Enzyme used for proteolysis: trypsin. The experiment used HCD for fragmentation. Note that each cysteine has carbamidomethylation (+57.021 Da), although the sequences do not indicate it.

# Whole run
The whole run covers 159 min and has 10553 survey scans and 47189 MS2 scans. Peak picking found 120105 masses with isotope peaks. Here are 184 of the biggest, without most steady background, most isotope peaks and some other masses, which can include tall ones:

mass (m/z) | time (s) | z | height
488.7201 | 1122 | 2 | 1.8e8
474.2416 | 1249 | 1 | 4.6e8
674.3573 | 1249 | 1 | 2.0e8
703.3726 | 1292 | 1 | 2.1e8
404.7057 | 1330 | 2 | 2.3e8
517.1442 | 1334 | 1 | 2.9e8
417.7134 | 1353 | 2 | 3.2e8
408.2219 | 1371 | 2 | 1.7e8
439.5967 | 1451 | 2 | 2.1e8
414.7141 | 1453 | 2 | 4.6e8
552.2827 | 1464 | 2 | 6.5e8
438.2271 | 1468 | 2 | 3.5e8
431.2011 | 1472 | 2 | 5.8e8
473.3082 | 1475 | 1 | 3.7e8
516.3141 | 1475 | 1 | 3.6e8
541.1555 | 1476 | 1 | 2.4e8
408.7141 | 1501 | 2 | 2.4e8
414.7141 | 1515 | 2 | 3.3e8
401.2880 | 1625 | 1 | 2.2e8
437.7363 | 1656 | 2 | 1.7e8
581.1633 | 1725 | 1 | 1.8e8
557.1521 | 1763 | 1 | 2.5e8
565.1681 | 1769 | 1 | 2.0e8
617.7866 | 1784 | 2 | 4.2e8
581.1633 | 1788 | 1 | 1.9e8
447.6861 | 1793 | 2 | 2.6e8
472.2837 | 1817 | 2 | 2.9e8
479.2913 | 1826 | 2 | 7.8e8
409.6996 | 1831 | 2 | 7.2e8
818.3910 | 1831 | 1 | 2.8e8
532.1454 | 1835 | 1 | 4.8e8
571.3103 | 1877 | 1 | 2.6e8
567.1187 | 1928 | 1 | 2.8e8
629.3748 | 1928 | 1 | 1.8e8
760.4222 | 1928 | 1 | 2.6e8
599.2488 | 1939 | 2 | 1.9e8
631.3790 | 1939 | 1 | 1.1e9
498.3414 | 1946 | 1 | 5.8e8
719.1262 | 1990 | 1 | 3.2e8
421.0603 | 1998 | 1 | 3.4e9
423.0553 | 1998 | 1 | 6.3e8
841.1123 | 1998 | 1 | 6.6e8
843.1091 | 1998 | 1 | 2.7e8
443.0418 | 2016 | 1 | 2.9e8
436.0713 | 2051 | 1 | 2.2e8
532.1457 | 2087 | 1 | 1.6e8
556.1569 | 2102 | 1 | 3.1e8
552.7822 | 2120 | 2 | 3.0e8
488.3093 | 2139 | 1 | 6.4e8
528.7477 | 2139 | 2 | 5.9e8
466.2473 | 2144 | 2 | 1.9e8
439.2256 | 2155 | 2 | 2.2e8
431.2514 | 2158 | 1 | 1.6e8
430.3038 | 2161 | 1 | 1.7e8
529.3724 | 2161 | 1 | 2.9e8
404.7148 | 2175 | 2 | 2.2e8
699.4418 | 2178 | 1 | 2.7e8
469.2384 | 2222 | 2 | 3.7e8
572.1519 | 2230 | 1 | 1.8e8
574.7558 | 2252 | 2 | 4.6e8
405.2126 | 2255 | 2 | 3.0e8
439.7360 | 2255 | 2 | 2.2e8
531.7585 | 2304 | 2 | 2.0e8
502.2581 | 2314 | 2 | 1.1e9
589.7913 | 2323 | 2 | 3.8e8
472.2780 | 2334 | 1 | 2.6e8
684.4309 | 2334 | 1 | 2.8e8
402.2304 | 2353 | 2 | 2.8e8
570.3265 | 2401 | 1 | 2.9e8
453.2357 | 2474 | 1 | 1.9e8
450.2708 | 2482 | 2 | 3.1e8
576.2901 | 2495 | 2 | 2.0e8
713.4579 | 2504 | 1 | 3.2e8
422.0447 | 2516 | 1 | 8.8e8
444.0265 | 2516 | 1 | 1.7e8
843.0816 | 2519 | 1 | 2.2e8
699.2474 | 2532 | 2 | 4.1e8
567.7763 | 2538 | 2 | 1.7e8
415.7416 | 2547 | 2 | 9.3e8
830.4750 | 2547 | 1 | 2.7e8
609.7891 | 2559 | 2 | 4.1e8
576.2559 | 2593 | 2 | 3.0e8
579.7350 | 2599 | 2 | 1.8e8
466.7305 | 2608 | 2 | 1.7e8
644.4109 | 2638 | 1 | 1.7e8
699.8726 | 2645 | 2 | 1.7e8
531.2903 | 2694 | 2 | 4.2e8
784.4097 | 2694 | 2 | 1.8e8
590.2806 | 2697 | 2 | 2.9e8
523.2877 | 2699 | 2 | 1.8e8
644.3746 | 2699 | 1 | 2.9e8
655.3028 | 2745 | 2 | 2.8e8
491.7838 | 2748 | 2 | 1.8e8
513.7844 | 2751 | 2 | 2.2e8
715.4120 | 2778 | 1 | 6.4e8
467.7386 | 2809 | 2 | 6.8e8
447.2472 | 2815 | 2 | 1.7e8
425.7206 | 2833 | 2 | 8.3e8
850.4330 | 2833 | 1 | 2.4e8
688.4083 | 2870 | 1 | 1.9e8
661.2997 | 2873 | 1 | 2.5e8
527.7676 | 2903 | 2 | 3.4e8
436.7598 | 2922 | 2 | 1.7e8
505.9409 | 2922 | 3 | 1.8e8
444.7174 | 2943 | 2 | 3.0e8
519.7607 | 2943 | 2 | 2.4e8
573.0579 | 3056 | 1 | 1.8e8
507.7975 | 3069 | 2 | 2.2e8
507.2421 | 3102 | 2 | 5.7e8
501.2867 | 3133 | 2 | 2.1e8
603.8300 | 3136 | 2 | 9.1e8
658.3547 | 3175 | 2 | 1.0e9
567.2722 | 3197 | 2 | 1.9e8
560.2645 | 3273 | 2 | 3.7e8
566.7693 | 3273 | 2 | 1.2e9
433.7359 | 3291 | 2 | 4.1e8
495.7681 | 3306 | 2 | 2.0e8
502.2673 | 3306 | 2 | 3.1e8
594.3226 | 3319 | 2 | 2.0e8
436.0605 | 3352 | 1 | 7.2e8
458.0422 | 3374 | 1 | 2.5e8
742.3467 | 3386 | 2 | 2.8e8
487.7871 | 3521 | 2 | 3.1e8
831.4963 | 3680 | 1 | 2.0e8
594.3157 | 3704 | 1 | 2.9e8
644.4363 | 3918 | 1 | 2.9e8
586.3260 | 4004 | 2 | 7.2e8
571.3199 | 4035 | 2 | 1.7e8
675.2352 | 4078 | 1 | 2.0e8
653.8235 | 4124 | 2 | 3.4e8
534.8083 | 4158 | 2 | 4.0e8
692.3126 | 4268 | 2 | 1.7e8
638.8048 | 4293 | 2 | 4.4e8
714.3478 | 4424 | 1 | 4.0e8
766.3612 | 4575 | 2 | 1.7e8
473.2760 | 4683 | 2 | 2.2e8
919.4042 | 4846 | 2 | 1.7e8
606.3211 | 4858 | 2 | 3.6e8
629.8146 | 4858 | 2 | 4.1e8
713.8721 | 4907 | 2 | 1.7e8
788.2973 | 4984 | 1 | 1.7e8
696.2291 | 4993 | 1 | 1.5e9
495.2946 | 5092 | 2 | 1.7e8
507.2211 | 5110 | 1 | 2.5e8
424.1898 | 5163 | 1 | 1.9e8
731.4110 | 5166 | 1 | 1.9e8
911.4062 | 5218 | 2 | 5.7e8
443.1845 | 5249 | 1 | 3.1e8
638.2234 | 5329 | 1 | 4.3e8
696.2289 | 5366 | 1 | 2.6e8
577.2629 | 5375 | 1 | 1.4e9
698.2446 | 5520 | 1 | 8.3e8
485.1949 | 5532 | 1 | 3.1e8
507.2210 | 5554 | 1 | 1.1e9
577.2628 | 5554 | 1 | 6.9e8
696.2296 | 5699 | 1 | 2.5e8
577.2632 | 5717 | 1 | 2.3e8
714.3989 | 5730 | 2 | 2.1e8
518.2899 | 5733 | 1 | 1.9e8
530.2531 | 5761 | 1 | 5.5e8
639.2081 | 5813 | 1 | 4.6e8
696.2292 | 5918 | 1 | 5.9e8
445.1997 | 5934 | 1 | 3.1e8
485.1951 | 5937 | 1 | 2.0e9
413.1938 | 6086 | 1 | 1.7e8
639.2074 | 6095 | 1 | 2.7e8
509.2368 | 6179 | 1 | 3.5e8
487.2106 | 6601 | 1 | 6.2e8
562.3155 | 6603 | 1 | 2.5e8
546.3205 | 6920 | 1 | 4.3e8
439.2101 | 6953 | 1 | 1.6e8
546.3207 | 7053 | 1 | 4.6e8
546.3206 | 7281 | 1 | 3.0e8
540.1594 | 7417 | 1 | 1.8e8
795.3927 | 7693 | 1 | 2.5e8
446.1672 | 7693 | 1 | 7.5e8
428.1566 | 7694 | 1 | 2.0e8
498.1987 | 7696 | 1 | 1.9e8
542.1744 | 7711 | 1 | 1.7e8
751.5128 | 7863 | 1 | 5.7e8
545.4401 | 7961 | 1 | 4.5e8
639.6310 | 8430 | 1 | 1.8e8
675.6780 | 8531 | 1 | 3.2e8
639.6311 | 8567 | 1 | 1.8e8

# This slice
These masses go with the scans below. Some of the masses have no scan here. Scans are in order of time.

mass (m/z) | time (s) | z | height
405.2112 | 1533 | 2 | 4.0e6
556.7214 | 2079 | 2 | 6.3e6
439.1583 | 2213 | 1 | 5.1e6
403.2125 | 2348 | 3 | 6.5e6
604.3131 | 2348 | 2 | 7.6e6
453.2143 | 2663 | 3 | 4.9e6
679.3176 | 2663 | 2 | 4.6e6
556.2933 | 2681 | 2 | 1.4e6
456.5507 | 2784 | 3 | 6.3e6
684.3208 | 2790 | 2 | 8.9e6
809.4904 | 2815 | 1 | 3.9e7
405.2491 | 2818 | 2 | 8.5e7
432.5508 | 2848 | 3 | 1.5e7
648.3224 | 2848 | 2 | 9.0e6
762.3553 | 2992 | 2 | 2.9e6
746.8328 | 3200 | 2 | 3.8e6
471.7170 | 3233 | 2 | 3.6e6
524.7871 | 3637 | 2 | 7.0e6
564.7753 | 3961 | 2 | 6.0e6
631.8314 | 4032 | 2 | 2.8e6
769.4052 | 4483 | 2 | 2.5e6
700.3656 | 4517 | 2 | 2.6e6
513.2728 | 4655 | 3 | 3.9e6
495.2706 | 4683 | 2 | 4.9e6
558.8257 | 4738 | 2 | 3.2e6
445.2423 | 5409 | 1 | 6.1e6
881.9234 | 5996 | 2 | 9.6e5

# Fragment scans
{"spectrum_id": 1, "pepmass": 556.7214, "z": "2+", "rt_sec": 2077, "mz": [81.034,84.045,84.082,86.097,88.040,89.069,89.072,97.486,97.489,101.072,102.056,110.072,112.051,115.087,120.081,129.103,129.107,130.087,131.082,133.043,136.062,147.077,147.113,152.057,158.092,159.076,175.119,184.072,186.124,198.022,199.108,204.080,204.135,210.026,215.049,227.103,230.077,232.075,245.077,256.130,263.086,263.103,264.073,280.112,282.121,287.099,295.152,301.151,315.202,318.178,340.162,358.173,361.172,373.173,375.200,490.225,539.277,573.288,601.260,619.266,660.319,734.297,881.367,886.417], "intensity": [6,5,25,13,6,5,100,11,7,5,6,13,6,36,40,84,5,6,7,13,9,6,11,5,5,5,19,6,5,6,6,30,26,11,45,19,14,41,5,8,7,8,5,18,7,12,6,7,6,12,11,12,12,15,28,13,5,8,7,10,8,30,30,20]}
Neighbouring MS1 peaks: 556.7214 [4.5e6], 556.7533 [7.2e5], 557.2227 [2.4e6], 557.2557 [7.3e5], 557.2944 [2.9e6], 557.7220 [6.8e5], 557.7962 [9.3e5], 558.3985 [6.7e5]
Best match: ACFDEDGNGK [0.99]
Annotated peaks:
Imm-E-H2O 84.045
Imm-K-NH3 84.082
Imm-D 88.040
Imm-E 102.056
Imm-F 120.081
y1-H2O 129.103
y1-NH3 130.087
Imm-C(cam) 133.043
y1 147.113
y2-H2O 186.124
a2 204.080
y2 204.135
b2 232.075
int DGN 287.099
y3-NH3 301.151
y3 318.178
y4-NH3 358.173
y4 375.200
y5 490.225
y6-H2O 601.260
y6 619.266
y7 734.297
y8 881.367

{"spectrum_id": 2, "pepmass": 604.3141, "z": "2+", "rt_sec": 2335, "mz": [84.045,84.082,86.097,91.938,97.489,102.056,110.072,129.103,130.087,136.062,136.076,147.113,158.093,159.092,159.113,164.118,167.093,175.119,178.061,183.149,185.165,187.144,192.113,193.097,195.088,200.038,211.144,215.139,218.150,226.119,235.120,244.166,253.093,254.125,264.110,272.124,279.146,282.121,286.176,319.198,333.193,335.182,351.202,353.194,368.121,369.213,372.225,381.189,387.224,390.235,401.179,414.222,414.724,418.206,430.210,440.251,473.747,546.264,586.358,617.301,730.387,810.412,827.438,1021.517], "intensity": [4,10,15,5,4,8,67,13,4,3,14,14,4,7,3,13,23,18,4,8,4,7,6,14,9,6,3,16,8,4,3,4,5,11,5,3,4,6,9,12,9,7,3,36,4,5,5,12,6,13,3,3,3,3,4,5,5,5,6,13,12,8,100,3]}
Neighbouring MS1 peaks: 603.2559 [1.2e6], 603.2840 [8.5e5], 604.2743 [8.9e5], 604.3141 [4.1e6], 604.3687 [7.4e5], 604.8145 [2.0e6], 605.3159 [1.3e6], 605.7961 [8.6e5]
Best match: VSGHPLAQNER [0.99]
Annotated peaks:
Imm-E-H2O 84.045
Imm-L/I 86.097
Imm-E 102.056
Imm-H 110.072
y1-NH3 158.093
a2 159.113
int GH-CO 167.093
y1 175.119
int PL-CO 183.149
int GH 195.088
int PL 211.144
b3-H2O 226.119
int HP 235.120
int SGH-H2O 264.110
int SGH 282.121
a4 353.194
b4 381.189
y3-NH3 401.179
y7++ 414.222
y7++ M+1 414.724
y3 418.206
y8-H2O++ 473.747
y4 546.264
y5 617.301
y6 730.387
y7-NH3 810.412
y7 827.438
y9 1021.517

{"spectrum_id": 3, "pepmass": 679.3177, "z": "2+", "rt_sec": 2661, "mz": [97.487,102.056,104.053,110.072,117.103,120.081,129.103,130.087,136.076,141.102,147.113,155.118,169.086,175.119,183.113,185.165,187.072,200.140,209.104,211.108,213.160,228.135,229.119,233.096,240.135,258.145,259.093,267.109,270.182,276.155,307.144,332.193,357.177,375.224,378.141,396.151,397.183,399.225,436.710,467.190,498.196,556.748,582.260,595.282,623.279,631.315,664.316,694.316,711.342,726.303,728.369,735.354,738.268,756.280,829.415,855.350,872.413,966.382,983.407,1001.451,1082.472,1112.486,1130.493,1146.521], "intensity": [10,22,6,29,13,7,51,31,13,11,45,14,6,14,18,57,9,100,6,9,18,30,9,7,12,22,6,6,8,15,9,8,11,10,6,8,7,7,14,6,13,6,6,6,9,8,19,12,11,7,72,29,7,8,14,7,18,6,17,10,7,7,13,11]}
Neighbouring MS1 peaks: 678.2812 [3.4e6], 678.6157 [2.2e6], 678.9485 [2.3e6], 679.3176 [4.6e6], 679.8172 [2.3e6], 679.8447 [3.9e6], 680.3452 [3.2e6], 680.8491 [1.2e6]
Best match: NIEEHASSDVEK [0.99]
Annotated peaks:
Imm-E 102.056
Imm-H 110.072
y1-H2O 129.103
y1-NH3 130.087
y1 147.113
a2 200.140
int HA 209.104
b2-NH3 211.108
b2 228.135
int VE 229.119
y2-H2O 258.145
int EE 259.093
int EH 267.109
y2 276.155
b3 357.177
y3 375.224
int EEH-H2O 378.141
int EEH 396.151
y8++ 436.710
int EEHA 467.190
y10-H2O++ 556.748
a5 595.282
b5 623.279
y6 664.316
b6 694.316
y7 735.354
y8 872.413
b9-NH3 966.382
b9 983.407
y9 1001.451
b10 1082.472
y10-H2O 1112.486
y10 1130.493

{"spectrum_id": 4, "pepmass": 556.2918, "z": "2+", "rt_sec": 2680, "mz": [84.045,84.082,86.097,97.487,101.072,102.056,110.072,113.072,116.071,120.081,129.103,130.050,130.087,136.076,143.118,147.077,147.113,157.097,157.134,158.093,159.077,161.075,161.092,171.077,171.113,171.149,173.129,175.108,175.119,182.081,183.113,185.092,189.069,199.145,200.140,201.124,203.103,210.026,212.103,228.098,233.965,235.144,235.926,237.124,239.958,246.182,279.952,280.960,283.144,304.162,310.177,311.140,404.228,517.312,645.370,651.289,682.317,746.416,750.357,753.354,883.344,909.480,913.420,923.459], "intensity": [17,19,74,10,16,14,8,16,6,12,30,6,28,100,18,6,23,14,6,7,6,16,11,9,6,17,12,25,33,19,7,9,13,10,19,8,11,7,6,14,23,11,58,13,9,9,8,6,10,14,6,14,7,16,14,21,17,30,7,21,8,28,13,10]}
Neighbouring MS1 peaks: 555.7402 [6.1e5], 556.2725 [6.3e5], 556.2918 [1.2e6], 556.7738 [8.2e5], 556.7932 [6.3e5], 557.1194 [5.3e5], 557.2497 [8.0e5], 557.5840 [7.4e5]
Best match: TTYTQLQTR [0.99]
Annotated peaks:
Imm-Q-NH3 84.045
Imm-L/I 86.097
Imm-Q 101.072
Imm-Y 136.076
y1-NH3 158.093
a2 175.108
y1 175.119
b2-H2O 185.092
b2 203.103
y3 404.228
y4 517.312
y5 645.370
y6 746.416
y7 909.480

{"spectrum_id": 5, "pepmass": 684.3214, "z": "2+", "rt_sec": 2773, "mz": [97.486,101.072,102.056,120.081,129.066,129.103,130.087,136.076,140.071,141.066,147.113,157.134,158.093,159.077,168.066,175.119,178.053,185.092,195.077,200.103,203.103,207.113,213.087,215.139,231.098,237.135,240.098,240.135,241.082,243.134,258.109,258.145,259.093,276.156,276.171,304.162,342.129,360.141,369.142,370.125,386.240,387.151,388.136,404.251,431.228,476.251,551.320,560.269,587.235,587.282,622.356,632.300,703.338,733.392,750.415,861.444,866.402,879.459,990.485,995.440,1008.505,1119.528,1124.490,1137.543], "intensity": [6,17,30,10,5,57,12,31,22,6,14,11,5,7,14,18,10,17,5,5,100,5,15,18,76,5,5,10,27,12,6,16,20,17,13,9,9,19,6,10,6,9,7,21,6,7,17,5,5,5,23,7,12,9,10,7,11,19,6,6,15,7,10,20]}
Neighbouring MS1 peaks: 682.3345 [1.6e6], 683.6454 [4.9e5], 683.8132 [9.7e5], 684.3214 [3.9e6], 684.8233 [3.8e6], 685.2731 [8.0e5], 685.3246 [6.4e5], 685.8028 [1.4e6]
Best match: TEEEEQAFKEK [0.99]
Annotated peaks:
Imm-Q 101.072
Imm-E 102.056
Imm-F 120.081
y1-H2O 129.103
y1-NH3 130.087
y1 147.113
int QA 200.103
a2 203.103
b2-H2O 213.087
b2 231.098
int EQ-H2O 240.098
int EE-H2O 241.082
int EQ 258.109
y2-H2O 258.145
int EE 259.093
y2 276.156
int FK 276.171
b3-H2O 342.129
b3 360.141
int EEQ-H2O 369.142
int EEE-H2O 370.125
y3-H2O 386.240
int EEQ 387.151
int EEE 388.136
y3 404.251
y7-H2O++ 431.228
int AFKE 476.251
y4 551.320
y9-H2O++ 560.269
y5 622.356
y6-NH3 733.392
y6 750.415
y7-H2O 861.444
y7 879.459
y8-H2O 990.485
y8 1008.505
y9-H2O 1119.528
y9 1137.543

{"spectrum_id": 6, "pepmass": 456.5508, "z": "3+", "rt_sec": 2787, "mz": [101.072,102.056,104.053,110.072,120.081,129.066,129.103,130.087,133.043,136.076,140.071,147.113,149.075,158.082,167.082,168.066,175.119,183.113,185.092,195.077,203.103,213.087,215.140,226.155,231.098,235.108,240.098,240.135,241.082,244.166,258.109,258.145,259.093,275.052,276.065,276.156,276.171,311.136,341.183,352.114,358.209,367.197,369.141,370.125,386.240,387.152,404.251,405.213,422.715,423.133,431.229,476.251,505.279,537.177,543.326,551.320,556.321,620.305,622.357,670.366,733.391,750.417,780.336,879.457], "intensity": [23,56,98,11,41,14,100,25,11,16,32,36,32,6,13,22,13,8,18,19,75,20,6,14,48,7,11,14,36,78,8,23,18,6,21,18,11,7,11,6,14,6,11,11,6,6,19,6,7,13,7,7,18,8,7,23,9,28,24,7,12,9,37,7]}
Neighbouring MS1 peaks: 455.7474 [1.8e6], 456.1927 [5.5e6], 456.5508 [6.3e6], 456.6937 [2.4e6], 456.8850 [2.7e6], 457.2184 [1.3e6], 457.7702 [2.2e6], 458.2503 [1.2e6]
The same neutral mass as scan 5, at another charge and at about the same time. Recurring here: scan 5's b2, y1, y2, y3, y4, y5, y6 and y7.
Best match: TEEEEQAFKEK [0.99]
Annotated peaks:
Imm-Q 101.072
Imm-E 102.056
Imm-F 120.081
y1-H2O 129.103
y1-NH3 130.087
y1 147.113
a2 203.103
b2-H2O 213.087
b2 231.098
y2-H2O 258.145
y2 276.156
y6-NH3++ 367.197
int EEQ-H2O 369.141
y3-H2O 386.240
int EEQ 387.152
y3 404.251
int FKE 405.213
y7-H2O++ 431.229
int AFKE 476.251
y4 551.320
y5 622.357
y6-NH3 733.391
y6 750.417
y7 879.457

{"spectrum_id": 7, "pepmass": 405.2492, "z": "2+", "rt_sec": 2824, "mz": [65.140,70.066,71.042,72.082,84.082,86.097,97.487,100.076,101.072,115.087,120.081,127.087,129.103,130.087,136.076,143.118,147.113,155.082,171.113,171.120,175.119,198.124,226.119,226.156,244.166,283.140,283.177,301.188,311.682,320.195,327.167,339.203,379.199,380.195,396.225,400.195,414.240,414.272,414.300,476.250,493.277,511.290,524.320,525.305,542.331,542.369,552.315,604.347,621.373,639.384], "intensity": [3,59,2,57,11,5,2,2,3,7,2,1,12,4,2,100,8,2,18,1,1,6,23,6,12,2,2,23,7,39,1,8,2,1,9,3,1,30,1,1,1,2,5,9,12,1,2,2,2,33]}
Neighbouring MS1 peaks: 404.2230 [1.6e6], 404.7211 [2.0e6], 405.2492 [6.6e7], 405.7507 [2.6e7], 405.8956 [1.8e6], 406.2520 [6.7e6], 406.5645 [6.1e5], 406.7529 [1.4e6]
Best match: APVQLGPK [0.90]
Annotated peaks:
Imm-P 70.066
Imm-V 72.082
Imm-K-NH3 84.082
Imm-L/I 86.097
Imm-Q 101.072
int GP-CO 127.087
y1-H2O 129.103
y1-NH3 130.087
int LG-CO 143.118
y1 147.113
int GP 155.082
int LG 171.113
y2-H2O 226.156
y2 244.166
y3-H2O 283.177
y3 301.188
b4-NH3 379.199
b4 396.225
y4 414.272
y5-NH3 525.305
y5 542.331

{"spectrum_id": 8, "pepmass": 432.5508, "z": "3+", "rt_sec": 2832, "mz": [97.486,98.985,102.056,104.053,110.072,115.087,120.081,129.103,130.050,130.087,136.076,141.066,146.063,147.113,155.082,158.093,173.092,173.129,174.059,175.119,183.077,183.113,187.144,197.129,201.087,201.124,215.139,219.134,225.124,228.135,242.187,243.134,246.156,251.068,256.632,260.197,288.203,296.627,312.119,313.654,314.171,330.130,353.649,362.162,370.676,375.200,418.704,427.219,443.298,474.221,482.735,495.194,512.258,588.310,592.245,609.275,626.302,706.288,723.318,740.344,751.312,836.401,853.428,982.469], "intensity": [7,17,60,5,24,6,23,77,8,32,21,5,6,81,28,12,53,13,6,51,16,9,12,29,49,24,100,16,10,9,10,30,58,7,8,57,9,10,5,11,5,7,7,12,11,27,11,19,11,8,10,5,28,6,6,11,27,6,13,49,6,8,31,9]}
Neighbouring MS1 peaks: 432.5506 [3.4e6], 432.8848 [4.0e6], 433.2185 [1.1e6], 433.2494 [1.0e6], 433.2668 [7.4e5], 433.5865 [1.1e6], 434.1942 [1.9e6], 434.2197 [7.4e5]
Best match: LEAELNNHEAR [0.99]
Annotated peaks:
Imm-E 102.056
Imm-H 110.072
y1-NH3 158.093
int EA-CO 173.092
y1 175.119
int EA-H2O 183.077
int EA 201.087
a2 215.139
b2-H2O 225.124
int LN 228.135
b2 243.134
y2 246.156
y4++ 256.632
int EAE-H2O 312.119
y5++ 313.654
b3 314.171
int EAE 330.130
y6-NH3++ 362.162
y6++ 370.676
y3 375.200
y7-NH3++ 418.704
y7++ 427.219
y8-H2O++ 482.735
int NNHE 495.194
y4 512.258
y5-NH3 609.275
y5 626.302
y6-NH3 723.318
y6 740.344
y7-NH3 836.401
y7 853.428
y8 982.469

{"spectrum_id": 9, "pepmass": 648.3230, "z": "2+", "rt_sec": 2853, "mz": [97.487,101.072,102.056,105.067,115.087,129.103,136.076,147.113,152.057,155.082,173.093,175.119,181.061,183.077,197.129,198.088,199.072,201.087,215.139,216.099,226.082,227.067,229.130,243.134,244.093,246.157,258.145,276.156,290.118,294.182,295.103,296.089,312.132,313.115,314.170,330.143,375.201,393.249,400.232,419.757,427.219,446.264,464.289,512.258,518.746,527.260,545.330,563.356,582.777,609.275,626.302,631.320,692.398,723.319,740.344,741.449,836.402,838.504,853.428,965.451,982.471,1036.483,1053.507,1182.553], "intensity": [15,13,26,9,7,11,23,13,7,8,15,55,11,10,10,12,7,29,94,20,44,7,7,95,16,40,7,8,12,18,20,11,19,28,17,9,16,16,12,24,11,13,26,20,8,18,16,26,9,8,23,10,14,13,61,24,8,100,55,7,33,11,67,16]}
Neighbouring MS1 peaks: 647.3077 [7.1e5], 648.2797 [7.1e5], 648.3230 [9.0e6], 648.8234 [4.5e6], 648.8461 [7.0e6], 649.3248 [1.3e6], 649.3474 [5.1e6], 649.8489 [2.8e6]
The same neutral mass as scan 8, at another charge and at about the same time. Shared peaks include that scan's y2, y3, y4, y5, y6, y7, y7++ and y8.
Best match: LEAELNNHEAR [0.99]
Annotated peaks:
Imm-E 102.056
int EA-CO 173.093
y1 175.119
int EA-H2O 183.077
int EA 201.087
a2 215.139
y2-NH3 229.130
b2 243.134
y2 246.157
b3 314.170
y3 375.201
y7++ 427.219
y4 512.258
y9-NH3++ 518.746
y9++ 527.260
y10-H2O++ 582.777
y5-NH3 609.275
y5 626.302
y6-NH3 723.319
y6 740.344
y7-NH3 836.402
y7 853.428
y8-NH3 965.451
y8 982.471
y9-NH3 1036.483
y9 1053.507
y10 1182.553

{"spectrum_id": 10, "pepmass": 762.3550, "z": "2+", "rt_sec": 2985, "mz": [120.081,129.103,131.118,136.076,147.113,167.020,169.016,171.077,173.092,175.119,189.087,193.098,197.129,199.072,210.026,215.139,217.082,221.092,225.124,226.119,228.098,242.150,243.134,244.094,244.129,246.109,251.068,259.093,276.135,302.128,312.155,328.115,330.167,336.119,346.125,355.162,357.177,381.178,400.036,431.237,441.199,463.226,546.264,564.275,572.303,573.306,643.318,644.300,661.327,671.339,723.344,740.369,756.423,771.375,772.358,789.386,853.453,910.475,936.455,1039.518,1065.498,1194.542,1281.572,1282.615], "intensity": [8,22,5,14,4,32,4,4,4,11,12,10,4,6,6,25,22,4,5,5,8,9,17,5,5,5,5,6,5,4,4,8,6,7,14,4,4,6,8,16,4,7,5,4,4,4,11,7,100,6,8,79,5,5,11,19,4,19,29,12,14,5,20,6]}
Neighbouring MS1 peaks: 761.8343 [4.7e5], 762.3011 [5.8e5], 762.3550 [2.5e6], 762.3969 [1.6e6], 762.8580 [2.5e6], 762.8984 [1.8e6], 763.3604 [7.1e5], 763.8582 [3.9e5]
Best match: LESEEFQPTGSSGR [0.99]
Annotated peaks:
Imm-F 120.081
y1 175.119
int ES-CO 189.087
int ES-H2O 199.072
a2 215.139
int ES 217.082
b2-H2O 225.124
int QP 226.119
int TGS-H2O 228.098
b2 243.134
int TGS 246.109
int EE 259.093
int FQ 276.135
b3-H2O 312.155
int ESE-H2O 328.115
b3 330.167
int ESE 346.125
b4-H2O 441.199
y5 463.226
y6-H2O 546.264
y6 564.275
y7-H2O 643.318
y7-NH3 644.300
y7 661.327
y8-H2O 771.375
y8-NH3 772.358
y8 789.386
y9 936.455
y10 1065.498
y11 1194.542
y12 1281.572

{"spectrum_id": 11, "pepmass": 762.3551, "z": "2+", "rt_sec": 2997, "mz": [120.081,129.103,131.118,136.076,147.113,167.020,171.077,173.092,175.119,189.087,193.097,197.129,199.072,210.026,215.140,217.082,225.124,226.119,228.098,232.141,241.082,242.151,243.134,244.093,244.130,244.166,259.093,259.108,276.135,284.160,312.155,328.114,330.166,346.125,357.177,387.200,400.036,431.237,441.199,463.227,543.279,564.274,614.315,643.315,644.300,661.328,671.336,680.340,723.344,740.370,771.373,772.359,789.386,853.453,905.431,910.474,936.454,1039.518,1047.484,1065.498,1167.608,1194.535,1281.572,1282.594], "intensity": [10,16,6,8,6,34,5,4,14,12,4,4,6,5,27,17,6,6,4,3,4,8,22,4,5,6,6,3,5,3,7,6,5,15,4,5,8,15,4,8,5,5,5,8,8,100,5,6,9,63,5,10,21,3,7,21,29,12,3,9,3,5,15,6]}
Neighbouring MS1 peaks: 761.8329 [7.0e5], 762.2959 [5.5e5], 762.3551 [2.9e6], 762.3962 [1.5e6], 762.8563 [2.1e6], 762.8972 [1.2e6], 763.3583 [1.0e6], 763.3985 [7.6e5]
The same precursor as scan 10 and at about the same time. Shared peaks include that scan's y5, y6, y7, y8, y9, y10, y11 and y12.
Best match: LESEEFQPTGSSGR [0.99]
Annotated peaks:
Imm-F 120.081
y1 175.119
int ES-CO 189.087
int ES-H2O 199.072
a2 215.140
int ES 217.082
b2-H2O 225.124
int QP 226.119
y2 232.141
int EE-H2O 241.082
b2 243.134
int EE 259.093
int FQ 276.135
b3-H2O 312.155
int ESE-H2O 328.114
b3 330.166
int ESE 346.125
b4-H2O 441.199
y5 463.227
y6 564.274
y7-H2O 643.315
y7-NH3 644.300
y7 661.328
y8-H2O 771.373
y8-NH3 772.359
y8 789.386
y9 936.454
y10-H2O 1047.484
y10 1065.498
y11 1194.535
y12 1281.572

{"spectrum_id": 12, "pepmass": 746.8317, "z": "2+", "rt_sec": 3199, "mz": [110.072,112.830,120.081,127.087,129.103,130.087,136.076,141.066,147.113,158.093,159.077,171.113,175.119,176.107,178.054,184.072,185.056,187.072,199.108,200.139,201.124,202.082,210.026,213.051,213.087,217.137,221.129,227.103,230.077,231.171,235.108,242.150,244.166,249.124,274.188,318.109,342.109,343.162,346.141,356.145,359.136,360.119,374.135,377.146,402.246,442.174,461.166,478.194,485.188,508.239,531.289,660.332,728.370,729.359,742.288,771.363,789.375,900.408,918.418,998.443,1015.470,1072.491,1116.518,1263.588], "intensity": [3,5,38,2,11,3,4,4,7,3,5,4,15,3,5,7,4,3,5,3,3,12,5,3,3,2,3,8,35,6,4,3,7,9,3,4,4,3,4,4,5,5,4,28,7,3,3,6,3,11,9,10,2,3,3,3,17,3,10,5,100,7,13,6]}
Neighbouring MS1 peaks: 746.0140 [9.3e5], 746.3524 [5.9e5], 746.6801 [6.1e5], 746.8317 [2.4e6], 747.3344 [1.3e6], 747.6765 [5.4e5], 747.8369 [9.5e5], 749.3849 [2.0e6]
Best match: NDFTPEEEEQVR [0.99]
Annotated peaks:
Imm-F 120.081
y1-NH3 158.093
int TP-CO 171.113
y1 175.119
int TP 199.108
a2 202.082
b2-NH3 213.051
int FT-CO 221.129
int PE 227.103
b2 230.077
int FT 249.124
y2 274.188
int PEE 356.145
b3-H2O 359.136
b3-NH3 360.119
b3 377.146
y3 402.246
b4-NH3 461.166
b4 478.194
int PEEE 485.188
y8++ 508.239
y4 531.289
y5 660.332
int PEEEEQ 742.288
y6-H2O 771.363
y6 789.375
y7-H2O 900.408
y7 918.418
y8-NH3 998.443
y8 1015.470
y9 1116.518
y10 1263.588

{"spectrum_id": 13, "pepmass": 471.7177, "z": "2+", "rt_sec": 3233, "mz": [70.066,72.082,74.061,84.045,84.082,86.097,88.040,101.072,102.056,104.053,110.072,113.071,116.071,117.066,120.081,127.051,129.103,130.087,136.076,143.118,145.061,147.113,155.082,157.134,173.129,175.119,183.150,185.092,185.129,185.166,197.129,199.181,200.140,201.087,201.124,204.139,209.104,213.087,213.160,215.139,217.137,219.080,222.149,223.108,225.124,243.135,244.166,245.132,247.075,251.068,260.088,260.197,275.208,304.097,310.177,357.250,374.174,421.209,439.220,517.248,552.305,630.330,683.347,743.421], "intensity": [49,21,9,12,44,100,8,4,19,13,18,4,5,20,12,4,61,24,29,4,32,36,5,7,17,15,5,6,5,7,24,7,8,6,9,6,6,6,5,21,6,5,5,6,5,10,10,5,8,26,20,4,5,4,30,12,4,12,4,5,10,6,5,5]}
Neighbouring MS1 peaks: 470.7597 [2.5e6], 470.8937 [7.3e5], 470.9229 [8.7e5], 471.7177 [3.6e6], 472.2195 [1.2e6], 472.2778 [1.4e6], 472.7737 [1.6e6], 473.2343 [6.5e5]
Best match: SGDMLEYK [0.99]
Annotated peaks:
Imm-E-H2O 84.045
Imm-K-NH3 84.082
Imm-L/I 86.097
Imm-D 88.040
Imm-E 102.056
Imm-M 104.053
a2 117.066
b2-H2O 127.051
y1-H2O 129.103
y1-NH3 130.087
Imm-Y 136.076
b2 145.061
y1 147.113
b3 260.088
int GDM 304.097
y2 310.177
int MLE 374.174
y3-H2O 421.209
y3 439.220
y4 552.305
y5 683.347

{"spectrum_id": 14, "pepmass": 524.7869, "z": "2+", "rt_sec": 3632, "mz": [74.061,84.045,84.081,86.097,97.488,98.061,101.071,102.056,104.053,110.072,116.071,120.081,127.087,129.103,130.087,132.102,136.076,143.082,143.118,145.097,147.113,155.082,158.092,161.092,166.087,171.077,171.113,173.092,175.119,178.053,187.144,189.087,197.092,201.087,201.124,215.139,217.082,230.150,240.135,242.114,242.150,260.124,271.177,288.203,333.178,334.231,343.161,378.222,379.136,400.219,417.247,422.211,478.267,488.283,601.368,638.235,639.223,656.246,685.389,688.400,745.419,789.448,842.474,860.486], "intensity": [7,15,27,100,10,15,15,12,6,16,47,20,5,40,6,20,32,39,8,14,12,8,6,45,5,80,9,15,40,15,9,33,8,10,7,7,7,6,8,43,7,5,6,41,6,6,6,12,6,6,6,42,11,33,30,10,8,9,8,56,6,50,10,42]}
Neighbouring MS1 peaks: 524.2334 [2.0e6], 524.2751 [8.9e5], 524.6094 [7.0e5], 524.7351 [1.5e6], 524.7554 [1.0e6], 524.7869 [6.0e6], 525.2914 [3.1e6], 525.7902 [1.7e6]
Best match: STATSLGE[Methyl]LR [0.75]
Annotated peaks:
Imm-T 74.061
Imm-L/I 86.097
int LG-CO 143.118
int TA-CO 145.097
int TA-H2O 155.082
y1-NH3 158.092
a2 161.092
b2-H2O 171.077
int LG 171.113
int TA 173.092
y1 175.119
b2 189.087
int GE[Methyl] 201.087
int SL 201.124
b3-H2O 242.114
b3 260.124
y2-NH3 271.177
y2 288.203
b4-H2O 343.161
y4 488.283
y5 601.368
y6 688.400
y7 789.448
y8-H2O 842.474
y8 860.486

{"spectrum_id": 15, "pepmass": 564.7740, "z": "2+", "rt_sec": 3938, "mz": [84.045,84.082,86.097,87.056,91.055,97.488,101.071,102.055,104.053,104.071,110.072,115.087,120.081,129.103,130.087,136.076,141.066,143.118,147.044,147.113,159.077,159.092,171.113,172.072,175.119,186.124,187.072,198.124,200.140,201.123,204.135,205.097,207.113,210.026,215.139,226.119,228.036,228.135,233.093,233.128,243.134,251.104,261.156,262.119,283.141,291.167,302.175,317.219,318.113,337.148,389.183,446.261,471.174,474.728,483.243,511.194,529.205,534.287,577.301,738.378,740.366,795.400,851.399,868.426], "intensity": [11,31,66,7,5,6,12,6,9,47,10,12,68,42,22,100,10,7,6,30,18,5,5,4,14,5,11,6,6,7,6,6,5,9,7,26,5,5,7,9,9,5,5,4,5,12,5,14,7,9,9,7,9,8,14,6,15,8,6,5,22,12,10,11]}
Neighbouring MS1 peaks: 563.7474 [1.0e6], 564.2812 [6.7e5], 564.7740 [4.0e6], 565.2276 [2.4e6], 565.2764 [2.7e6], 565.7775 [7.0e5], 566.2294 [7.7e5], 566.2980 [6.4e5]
Best match: YPQYMEGIK [0.98]
Annotated peaks:
Imm-E-H2O 84.045
Imm-K-NH3 84.082
Imm-L/I 86.097
Imm-Q 101.071
Imm-E 102.055
Imm-M 104.053
y1-H2O 129.103
y1-NH3 130.087
Imm-Y 136.076
y1 147.113
a2 233.128
y3 317.219
int MEG 318.113
b3 389.183
y4 446.261
y8-NH3++ 474.728
y8++ 483.243
y5 577.301
y6 740.366
y7-NH3 851.399
y7 868.426

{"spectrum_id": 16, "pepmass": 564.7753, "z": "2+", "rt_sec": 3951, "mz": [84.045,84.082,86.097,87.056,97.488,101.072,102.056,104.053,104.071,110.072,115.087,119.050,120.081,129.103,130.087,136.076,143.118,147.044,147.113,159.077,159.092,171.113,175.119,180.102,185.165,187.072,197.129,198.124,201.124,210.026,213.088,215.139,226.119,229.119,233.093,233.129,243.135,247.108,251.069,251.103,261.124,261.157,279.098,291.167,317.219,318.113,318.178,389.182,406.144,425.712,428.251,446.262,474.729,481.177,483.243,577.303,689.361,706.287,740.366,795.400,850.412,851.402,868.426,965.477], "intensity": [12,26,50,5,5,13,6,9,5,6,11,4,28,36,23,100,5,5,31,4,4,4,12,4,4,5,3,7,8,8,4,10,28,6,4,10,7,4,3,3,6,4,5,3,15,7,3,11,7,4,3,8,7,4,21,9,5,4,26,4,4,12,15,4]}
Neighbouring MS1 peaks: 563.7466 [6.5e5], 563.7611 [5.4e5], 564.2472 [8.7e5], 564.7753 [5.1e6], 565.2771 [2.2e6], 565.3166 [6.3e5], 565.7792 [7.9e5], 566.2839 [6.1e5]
Same precursor as scan 15 and at about the same time. Recurring here: that scan's b3, y1, y3, y4, y5, y6, y7 and y8++.
Best match: YPQYMEGIK [0.99]
Annotated peaks:
Imm-E-H2O 84.045
Imm-K-NH3 84.082
Imm-L/I 86.097
Imm-Q 101.072
Imm-E 102.056
Imm-M 104.053
y1-H2O 129.103
y1-NH3 130.087
Imm-Y 136.076
int GI-CO 143.118
y1 147.113
int EG-CO 159.077
int GI 171.113
int EG 187.072
int PQ-CO 198.124
int PQ 226.119
a2 233.129
b2 261.124
y3 317.219
int MEG 318.113
b3 389.182
y7-H2O++ 425.712
y4-H2O 428.251
y4 446.262
y8-NH3++ 474.729
int YMEG 481.177
y8++ 483.243
y5 577.303
int PQYMEG 706.287
y6 740.366
y7-H2O 850.412
y7-NH3 851.402
y7 868.426
y8 965.477

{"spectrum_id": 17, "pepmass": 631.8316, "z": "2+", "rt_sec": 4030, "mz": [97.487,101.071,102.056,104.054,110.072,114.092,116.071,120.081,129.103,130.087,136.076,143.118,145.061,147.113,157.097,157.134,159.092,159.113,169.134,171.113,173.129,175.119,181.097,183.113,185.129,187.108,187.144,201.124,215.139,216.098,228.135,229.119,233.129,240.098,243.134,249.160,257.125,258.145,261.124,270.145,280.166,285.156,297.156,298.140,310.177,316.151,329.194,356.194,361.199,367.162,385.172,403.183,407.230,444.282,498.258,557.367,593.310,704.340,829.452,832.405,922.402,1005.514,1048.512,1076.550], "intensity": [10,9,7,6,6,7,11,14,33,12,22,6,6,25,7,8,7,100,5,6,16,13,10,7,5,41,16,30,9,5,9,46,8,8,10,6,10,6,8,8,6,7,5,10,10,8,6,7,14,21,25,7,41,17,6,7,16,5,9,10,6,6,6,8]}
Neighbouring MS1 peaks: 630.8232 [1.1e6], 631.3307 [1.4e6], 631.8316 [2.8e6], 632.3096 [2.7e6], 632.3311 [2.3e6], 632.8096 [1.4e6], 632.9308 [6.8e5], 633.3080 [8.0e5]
Best match: SVAGVQQWPYK [0.99]
Annotated peaks:
Imm-Q 101.071
y1-H2O 129.103
y1-NH3 130.087
Imm-Y 136.076
y1 147.113
Imm-W 159.092
a2 159.113
b2 187.108
int VAG 228.135
b3 258.145
int GVQ 285.156
b4-H2O 297.156
y2 310.177
int VQQ 356.194
y3 407.230
y4 593.310
y5-NH3 704.340
y6-NH3 832.405
y8 1005.514
y9 1076.550

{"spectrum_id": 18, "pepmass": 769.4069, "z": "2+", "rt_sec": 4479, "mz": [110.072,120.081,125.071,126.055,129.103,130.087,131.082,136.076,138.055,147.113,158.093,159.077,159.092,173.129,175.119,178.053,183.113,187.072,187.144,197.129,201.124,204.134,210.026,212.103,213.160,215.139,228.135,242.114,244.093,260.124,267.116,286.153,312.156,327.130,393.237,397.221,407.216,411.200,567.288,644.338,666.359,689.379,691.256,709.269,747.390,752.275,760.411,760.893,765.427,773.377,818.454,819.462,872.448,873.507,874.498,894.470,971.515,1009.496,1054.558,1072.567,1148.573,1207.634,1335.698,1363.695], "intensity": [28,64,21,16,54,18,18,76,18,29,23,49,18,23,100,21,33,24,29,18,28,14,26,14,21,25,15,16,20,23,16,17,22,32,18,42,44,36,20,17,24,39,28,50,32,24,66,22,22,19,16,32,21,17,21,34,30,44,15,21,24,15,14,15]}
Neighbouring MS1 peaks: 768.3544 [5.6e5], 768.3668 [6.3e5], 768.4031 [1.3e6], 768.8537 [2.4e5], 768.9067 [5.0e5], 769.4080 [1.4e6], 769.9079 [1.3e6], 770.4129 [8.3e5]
Best match: no confident match

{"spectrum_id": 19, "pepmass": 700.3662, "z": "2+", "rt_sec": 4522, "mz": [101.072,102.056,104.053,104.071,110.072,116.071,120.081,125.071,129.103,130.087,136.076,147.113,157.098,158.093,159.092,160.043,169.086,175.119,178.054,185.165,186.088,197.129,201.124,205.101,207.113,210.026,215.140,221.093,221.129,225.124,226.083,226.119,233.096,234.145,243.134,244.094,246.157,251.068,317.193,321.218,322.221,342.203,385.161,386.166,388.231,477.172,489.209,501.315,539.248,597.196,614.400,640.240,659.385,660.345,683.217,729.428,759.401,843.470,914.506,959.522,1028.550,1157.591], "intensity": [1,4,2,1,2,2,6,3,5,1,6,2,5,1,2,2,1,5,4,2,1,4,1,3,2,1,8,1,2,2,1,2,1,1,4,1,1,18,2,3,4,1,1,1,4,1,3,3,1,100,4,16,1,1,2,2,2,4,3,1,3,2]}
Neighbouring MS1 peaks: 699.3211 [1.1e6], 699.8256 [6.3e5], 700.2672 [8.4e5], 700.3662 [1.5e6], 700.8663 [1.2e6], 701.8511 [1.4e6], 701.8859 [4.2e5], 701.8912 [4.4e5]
Best match: ELENANDLLAAAR [0.99]
Annotated peaks:
a1 102.056
y1-NH3 158.093
y1 175.119
a2 215.140
b2-H2O 225.124
b2 243.134
y2 246.157
y3 317.193
y4 388.231
y5 501.315
b5-H2O 539.248
y6 614.400
y7 729.428
y8 843.470
y9 914.506
y10 1028.550
y11 1157.591

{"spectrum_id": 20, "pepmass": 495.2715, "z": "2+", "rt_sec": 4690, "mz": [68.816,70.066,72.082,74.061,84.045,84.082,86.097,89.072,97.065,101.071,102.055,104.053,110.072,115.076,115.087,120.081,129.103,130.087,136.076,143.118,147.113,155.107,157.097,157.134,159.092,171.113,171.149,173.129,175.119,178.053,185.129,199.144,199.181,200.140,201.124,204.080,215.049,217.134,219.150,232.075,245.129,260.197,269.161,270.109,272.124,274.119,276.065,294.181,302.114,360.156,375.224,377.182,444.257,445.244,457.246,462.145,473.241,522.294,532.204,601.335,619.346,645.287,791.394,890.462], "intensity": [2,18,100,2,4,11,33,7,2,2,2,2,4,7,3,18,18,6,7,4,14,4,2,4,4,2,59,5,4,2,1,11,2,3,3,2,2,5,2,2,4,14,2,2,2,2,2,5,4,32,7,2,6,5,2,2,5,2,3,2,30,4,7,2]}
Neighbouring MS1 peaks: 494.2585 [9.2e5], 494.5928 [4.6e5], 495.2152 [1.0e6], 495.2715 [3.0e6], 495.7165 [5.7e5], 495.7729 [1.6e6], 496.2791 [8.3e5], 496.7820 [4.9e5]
Best match: VVGDPFDLK [0.99]
Annotated peaks:
Imm-P 70.066
Imm-V 72.082
Imm-K-NH3 84.082
Imm-L/I 86.097
Imm-F 120.081
y1-H2O 129.103
y1-NH3 130.087
y1 147.113
int VG 157.097
a2 171.149
b2 199.144
int PF-CO 217.134
int PF 245.129
y2 260.197
int GDP 270.109
int VGD 272.124
int DPF 360.156
y3 375.224
int PFDL 473.241
y4 522.294
y5-H2O 601.335
y5 619.346
y7 791.394
y8 890.462

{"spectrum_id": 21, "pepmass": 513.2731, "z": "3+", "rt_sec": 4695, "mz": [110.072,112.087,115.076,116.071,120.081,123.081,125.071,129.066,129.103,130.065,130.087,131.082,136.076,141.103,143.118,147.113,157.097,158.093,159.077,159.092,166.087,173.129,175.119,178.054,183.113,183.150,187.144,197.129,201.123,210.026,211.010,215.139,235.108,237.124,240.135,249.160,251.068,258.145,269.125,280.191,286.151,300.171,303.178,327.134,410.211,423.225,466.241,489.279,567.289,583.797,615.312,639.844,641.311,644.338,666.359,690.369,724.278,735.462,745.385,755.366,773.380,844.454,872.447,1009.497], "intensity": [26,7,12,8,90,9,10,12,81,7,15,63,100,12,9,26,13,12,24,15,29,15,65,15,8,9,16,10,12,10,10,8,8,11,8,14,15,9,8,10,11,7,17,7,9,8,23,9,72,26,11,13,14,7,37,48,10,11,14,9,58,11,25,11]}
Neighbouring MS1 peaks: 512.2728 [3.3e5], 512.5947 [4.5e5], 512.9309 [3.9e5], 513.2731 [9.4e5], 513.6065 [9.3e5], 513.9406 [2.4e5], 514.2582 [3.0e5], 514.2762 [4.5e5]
Best match: unknown

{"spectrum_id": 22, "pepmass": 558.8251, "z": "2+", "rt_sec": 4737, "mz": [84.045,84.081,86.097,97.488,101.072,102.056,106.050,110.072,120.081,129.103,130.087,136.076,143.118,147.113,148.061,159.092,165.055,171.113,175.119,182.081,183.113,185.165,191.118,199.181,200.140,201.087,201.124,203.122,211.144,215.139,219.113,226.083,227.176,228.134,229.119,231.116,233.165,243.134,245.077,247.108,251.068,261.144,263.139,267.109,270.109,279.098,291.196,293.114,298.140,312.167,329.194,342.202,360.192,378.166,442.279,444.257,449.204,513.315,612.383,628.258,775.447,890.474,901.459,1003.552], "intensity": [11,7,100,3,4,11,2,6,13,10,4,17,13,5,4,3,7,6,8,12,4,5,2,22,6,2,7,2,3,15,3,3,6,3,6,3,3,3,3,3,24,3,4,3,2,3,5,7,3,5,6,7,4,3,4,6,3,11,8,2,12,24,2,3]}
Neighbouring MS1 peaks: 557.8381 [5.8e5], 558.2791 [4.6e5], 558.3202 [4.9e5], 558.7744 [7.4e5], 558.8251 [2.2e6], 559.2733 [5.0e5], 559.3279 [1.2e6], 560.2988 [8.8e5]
Best match: LLDYVAIGPR [0.99]
Annotated peaks:
Imm-L/I 86.097
Imm-Y 136.076
int VA-CO 143.118
int VA 171.113
y1 175.119
a2 199.181
int LD-CO 201.124
b2 227.176
int LD 229.119
int YV 263.139
int DY 279.098
y3-NH3 312.167
y3 329.194
b3 342.202
int DYV 378.166
y4 442.279
int DYVA 449.204
y5 513.315
y6 612.383
y7 775.447
y8 890.474
y9 1003.552

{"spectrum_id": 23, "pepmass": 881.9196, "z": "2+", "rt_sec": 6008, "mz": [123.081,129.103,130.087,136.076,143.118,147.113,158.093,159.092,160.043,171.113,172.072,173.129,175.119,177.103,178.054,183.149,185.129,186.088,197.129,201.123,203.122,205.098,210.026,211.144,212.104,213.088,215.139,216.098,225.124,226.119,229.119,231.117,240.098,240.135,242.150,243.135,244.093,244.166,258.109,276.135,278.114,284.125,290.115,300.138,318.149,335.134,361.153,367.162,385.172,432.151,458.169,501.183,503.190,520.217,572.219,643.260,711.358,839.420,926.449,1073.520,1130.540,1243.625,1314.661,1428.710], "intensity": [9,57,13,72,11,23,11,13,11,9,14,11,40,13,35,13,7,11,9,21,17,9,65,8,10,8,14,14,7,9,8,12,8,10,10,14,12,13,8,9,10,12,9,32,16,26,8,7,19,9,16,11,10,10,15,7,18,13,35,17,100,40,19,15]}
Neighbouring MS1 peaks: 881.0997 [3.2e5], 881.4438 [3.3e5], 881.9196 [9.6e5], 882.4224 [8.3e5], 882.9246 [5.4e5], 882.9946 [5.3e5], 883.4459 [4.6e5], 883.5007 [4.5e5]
Best match: NGYNALGFSQGGQFFR [0.99]
Annotated peaks:
Imm-Y 136.076
y1-NH3 158.093
b2 172.072
y1 175.119
int ALG 242.150
b3 335.134
b4-NH3 432.151
b5-NH3 503.190
b5 520.217
y6 711.358
y7 839.420
y8 926.449
y9 1073.520
y10 1130.540
y11 1243.625
y12 1314.661
y13 1428.710

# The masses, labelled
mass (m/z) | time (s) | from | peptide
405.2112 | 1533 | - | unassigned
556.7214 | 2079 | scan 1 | ACFDEDGNGK
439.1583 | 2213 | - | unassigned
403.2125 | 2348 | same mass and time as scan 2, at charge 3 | VSGHPLAQNER
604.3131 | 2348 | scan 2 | VSGHPLAQNER
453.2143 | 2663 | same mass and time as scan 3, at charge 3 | NIEEHASSDVEK
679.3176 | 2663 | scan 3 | NIEEHASSDVEK
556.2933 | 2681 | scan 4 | TTYTQLQTR
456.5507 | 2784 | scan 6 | TEEEEQAFKEK
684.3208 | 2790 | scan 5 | TEEEEQAFKEK
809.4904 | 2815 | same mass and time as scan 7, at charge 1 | APVQLGPK
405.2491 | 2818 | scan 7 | APVQLGPK
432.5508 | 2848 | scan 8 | LEAELNNHEAR
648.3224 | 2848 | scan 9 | LEAELNNHEAR
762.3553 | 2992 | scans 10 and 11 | LESEEFQPTGSSGR
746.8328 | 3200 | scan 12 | NDFTPEEEEQVR
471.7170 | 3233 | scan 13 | SGDMLEYK
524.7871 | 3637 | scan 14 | STATSLGE[Methyl]LR (uncertain)
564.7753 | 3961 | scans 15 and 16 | YPQYMEGIK
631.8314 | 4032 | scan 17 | SVAGVQQWPYK
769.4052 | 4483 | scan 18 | unassigned
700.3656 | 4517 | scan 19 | ELENANDLLAAAR
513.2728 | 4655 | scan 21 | unassigned
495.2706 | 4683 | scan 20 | VVGDPFDLK
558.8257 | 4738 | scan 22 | LLDYVAIGPR
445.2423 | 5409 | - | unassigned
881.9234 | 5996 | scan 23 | NGYNALGFSQGGQFFR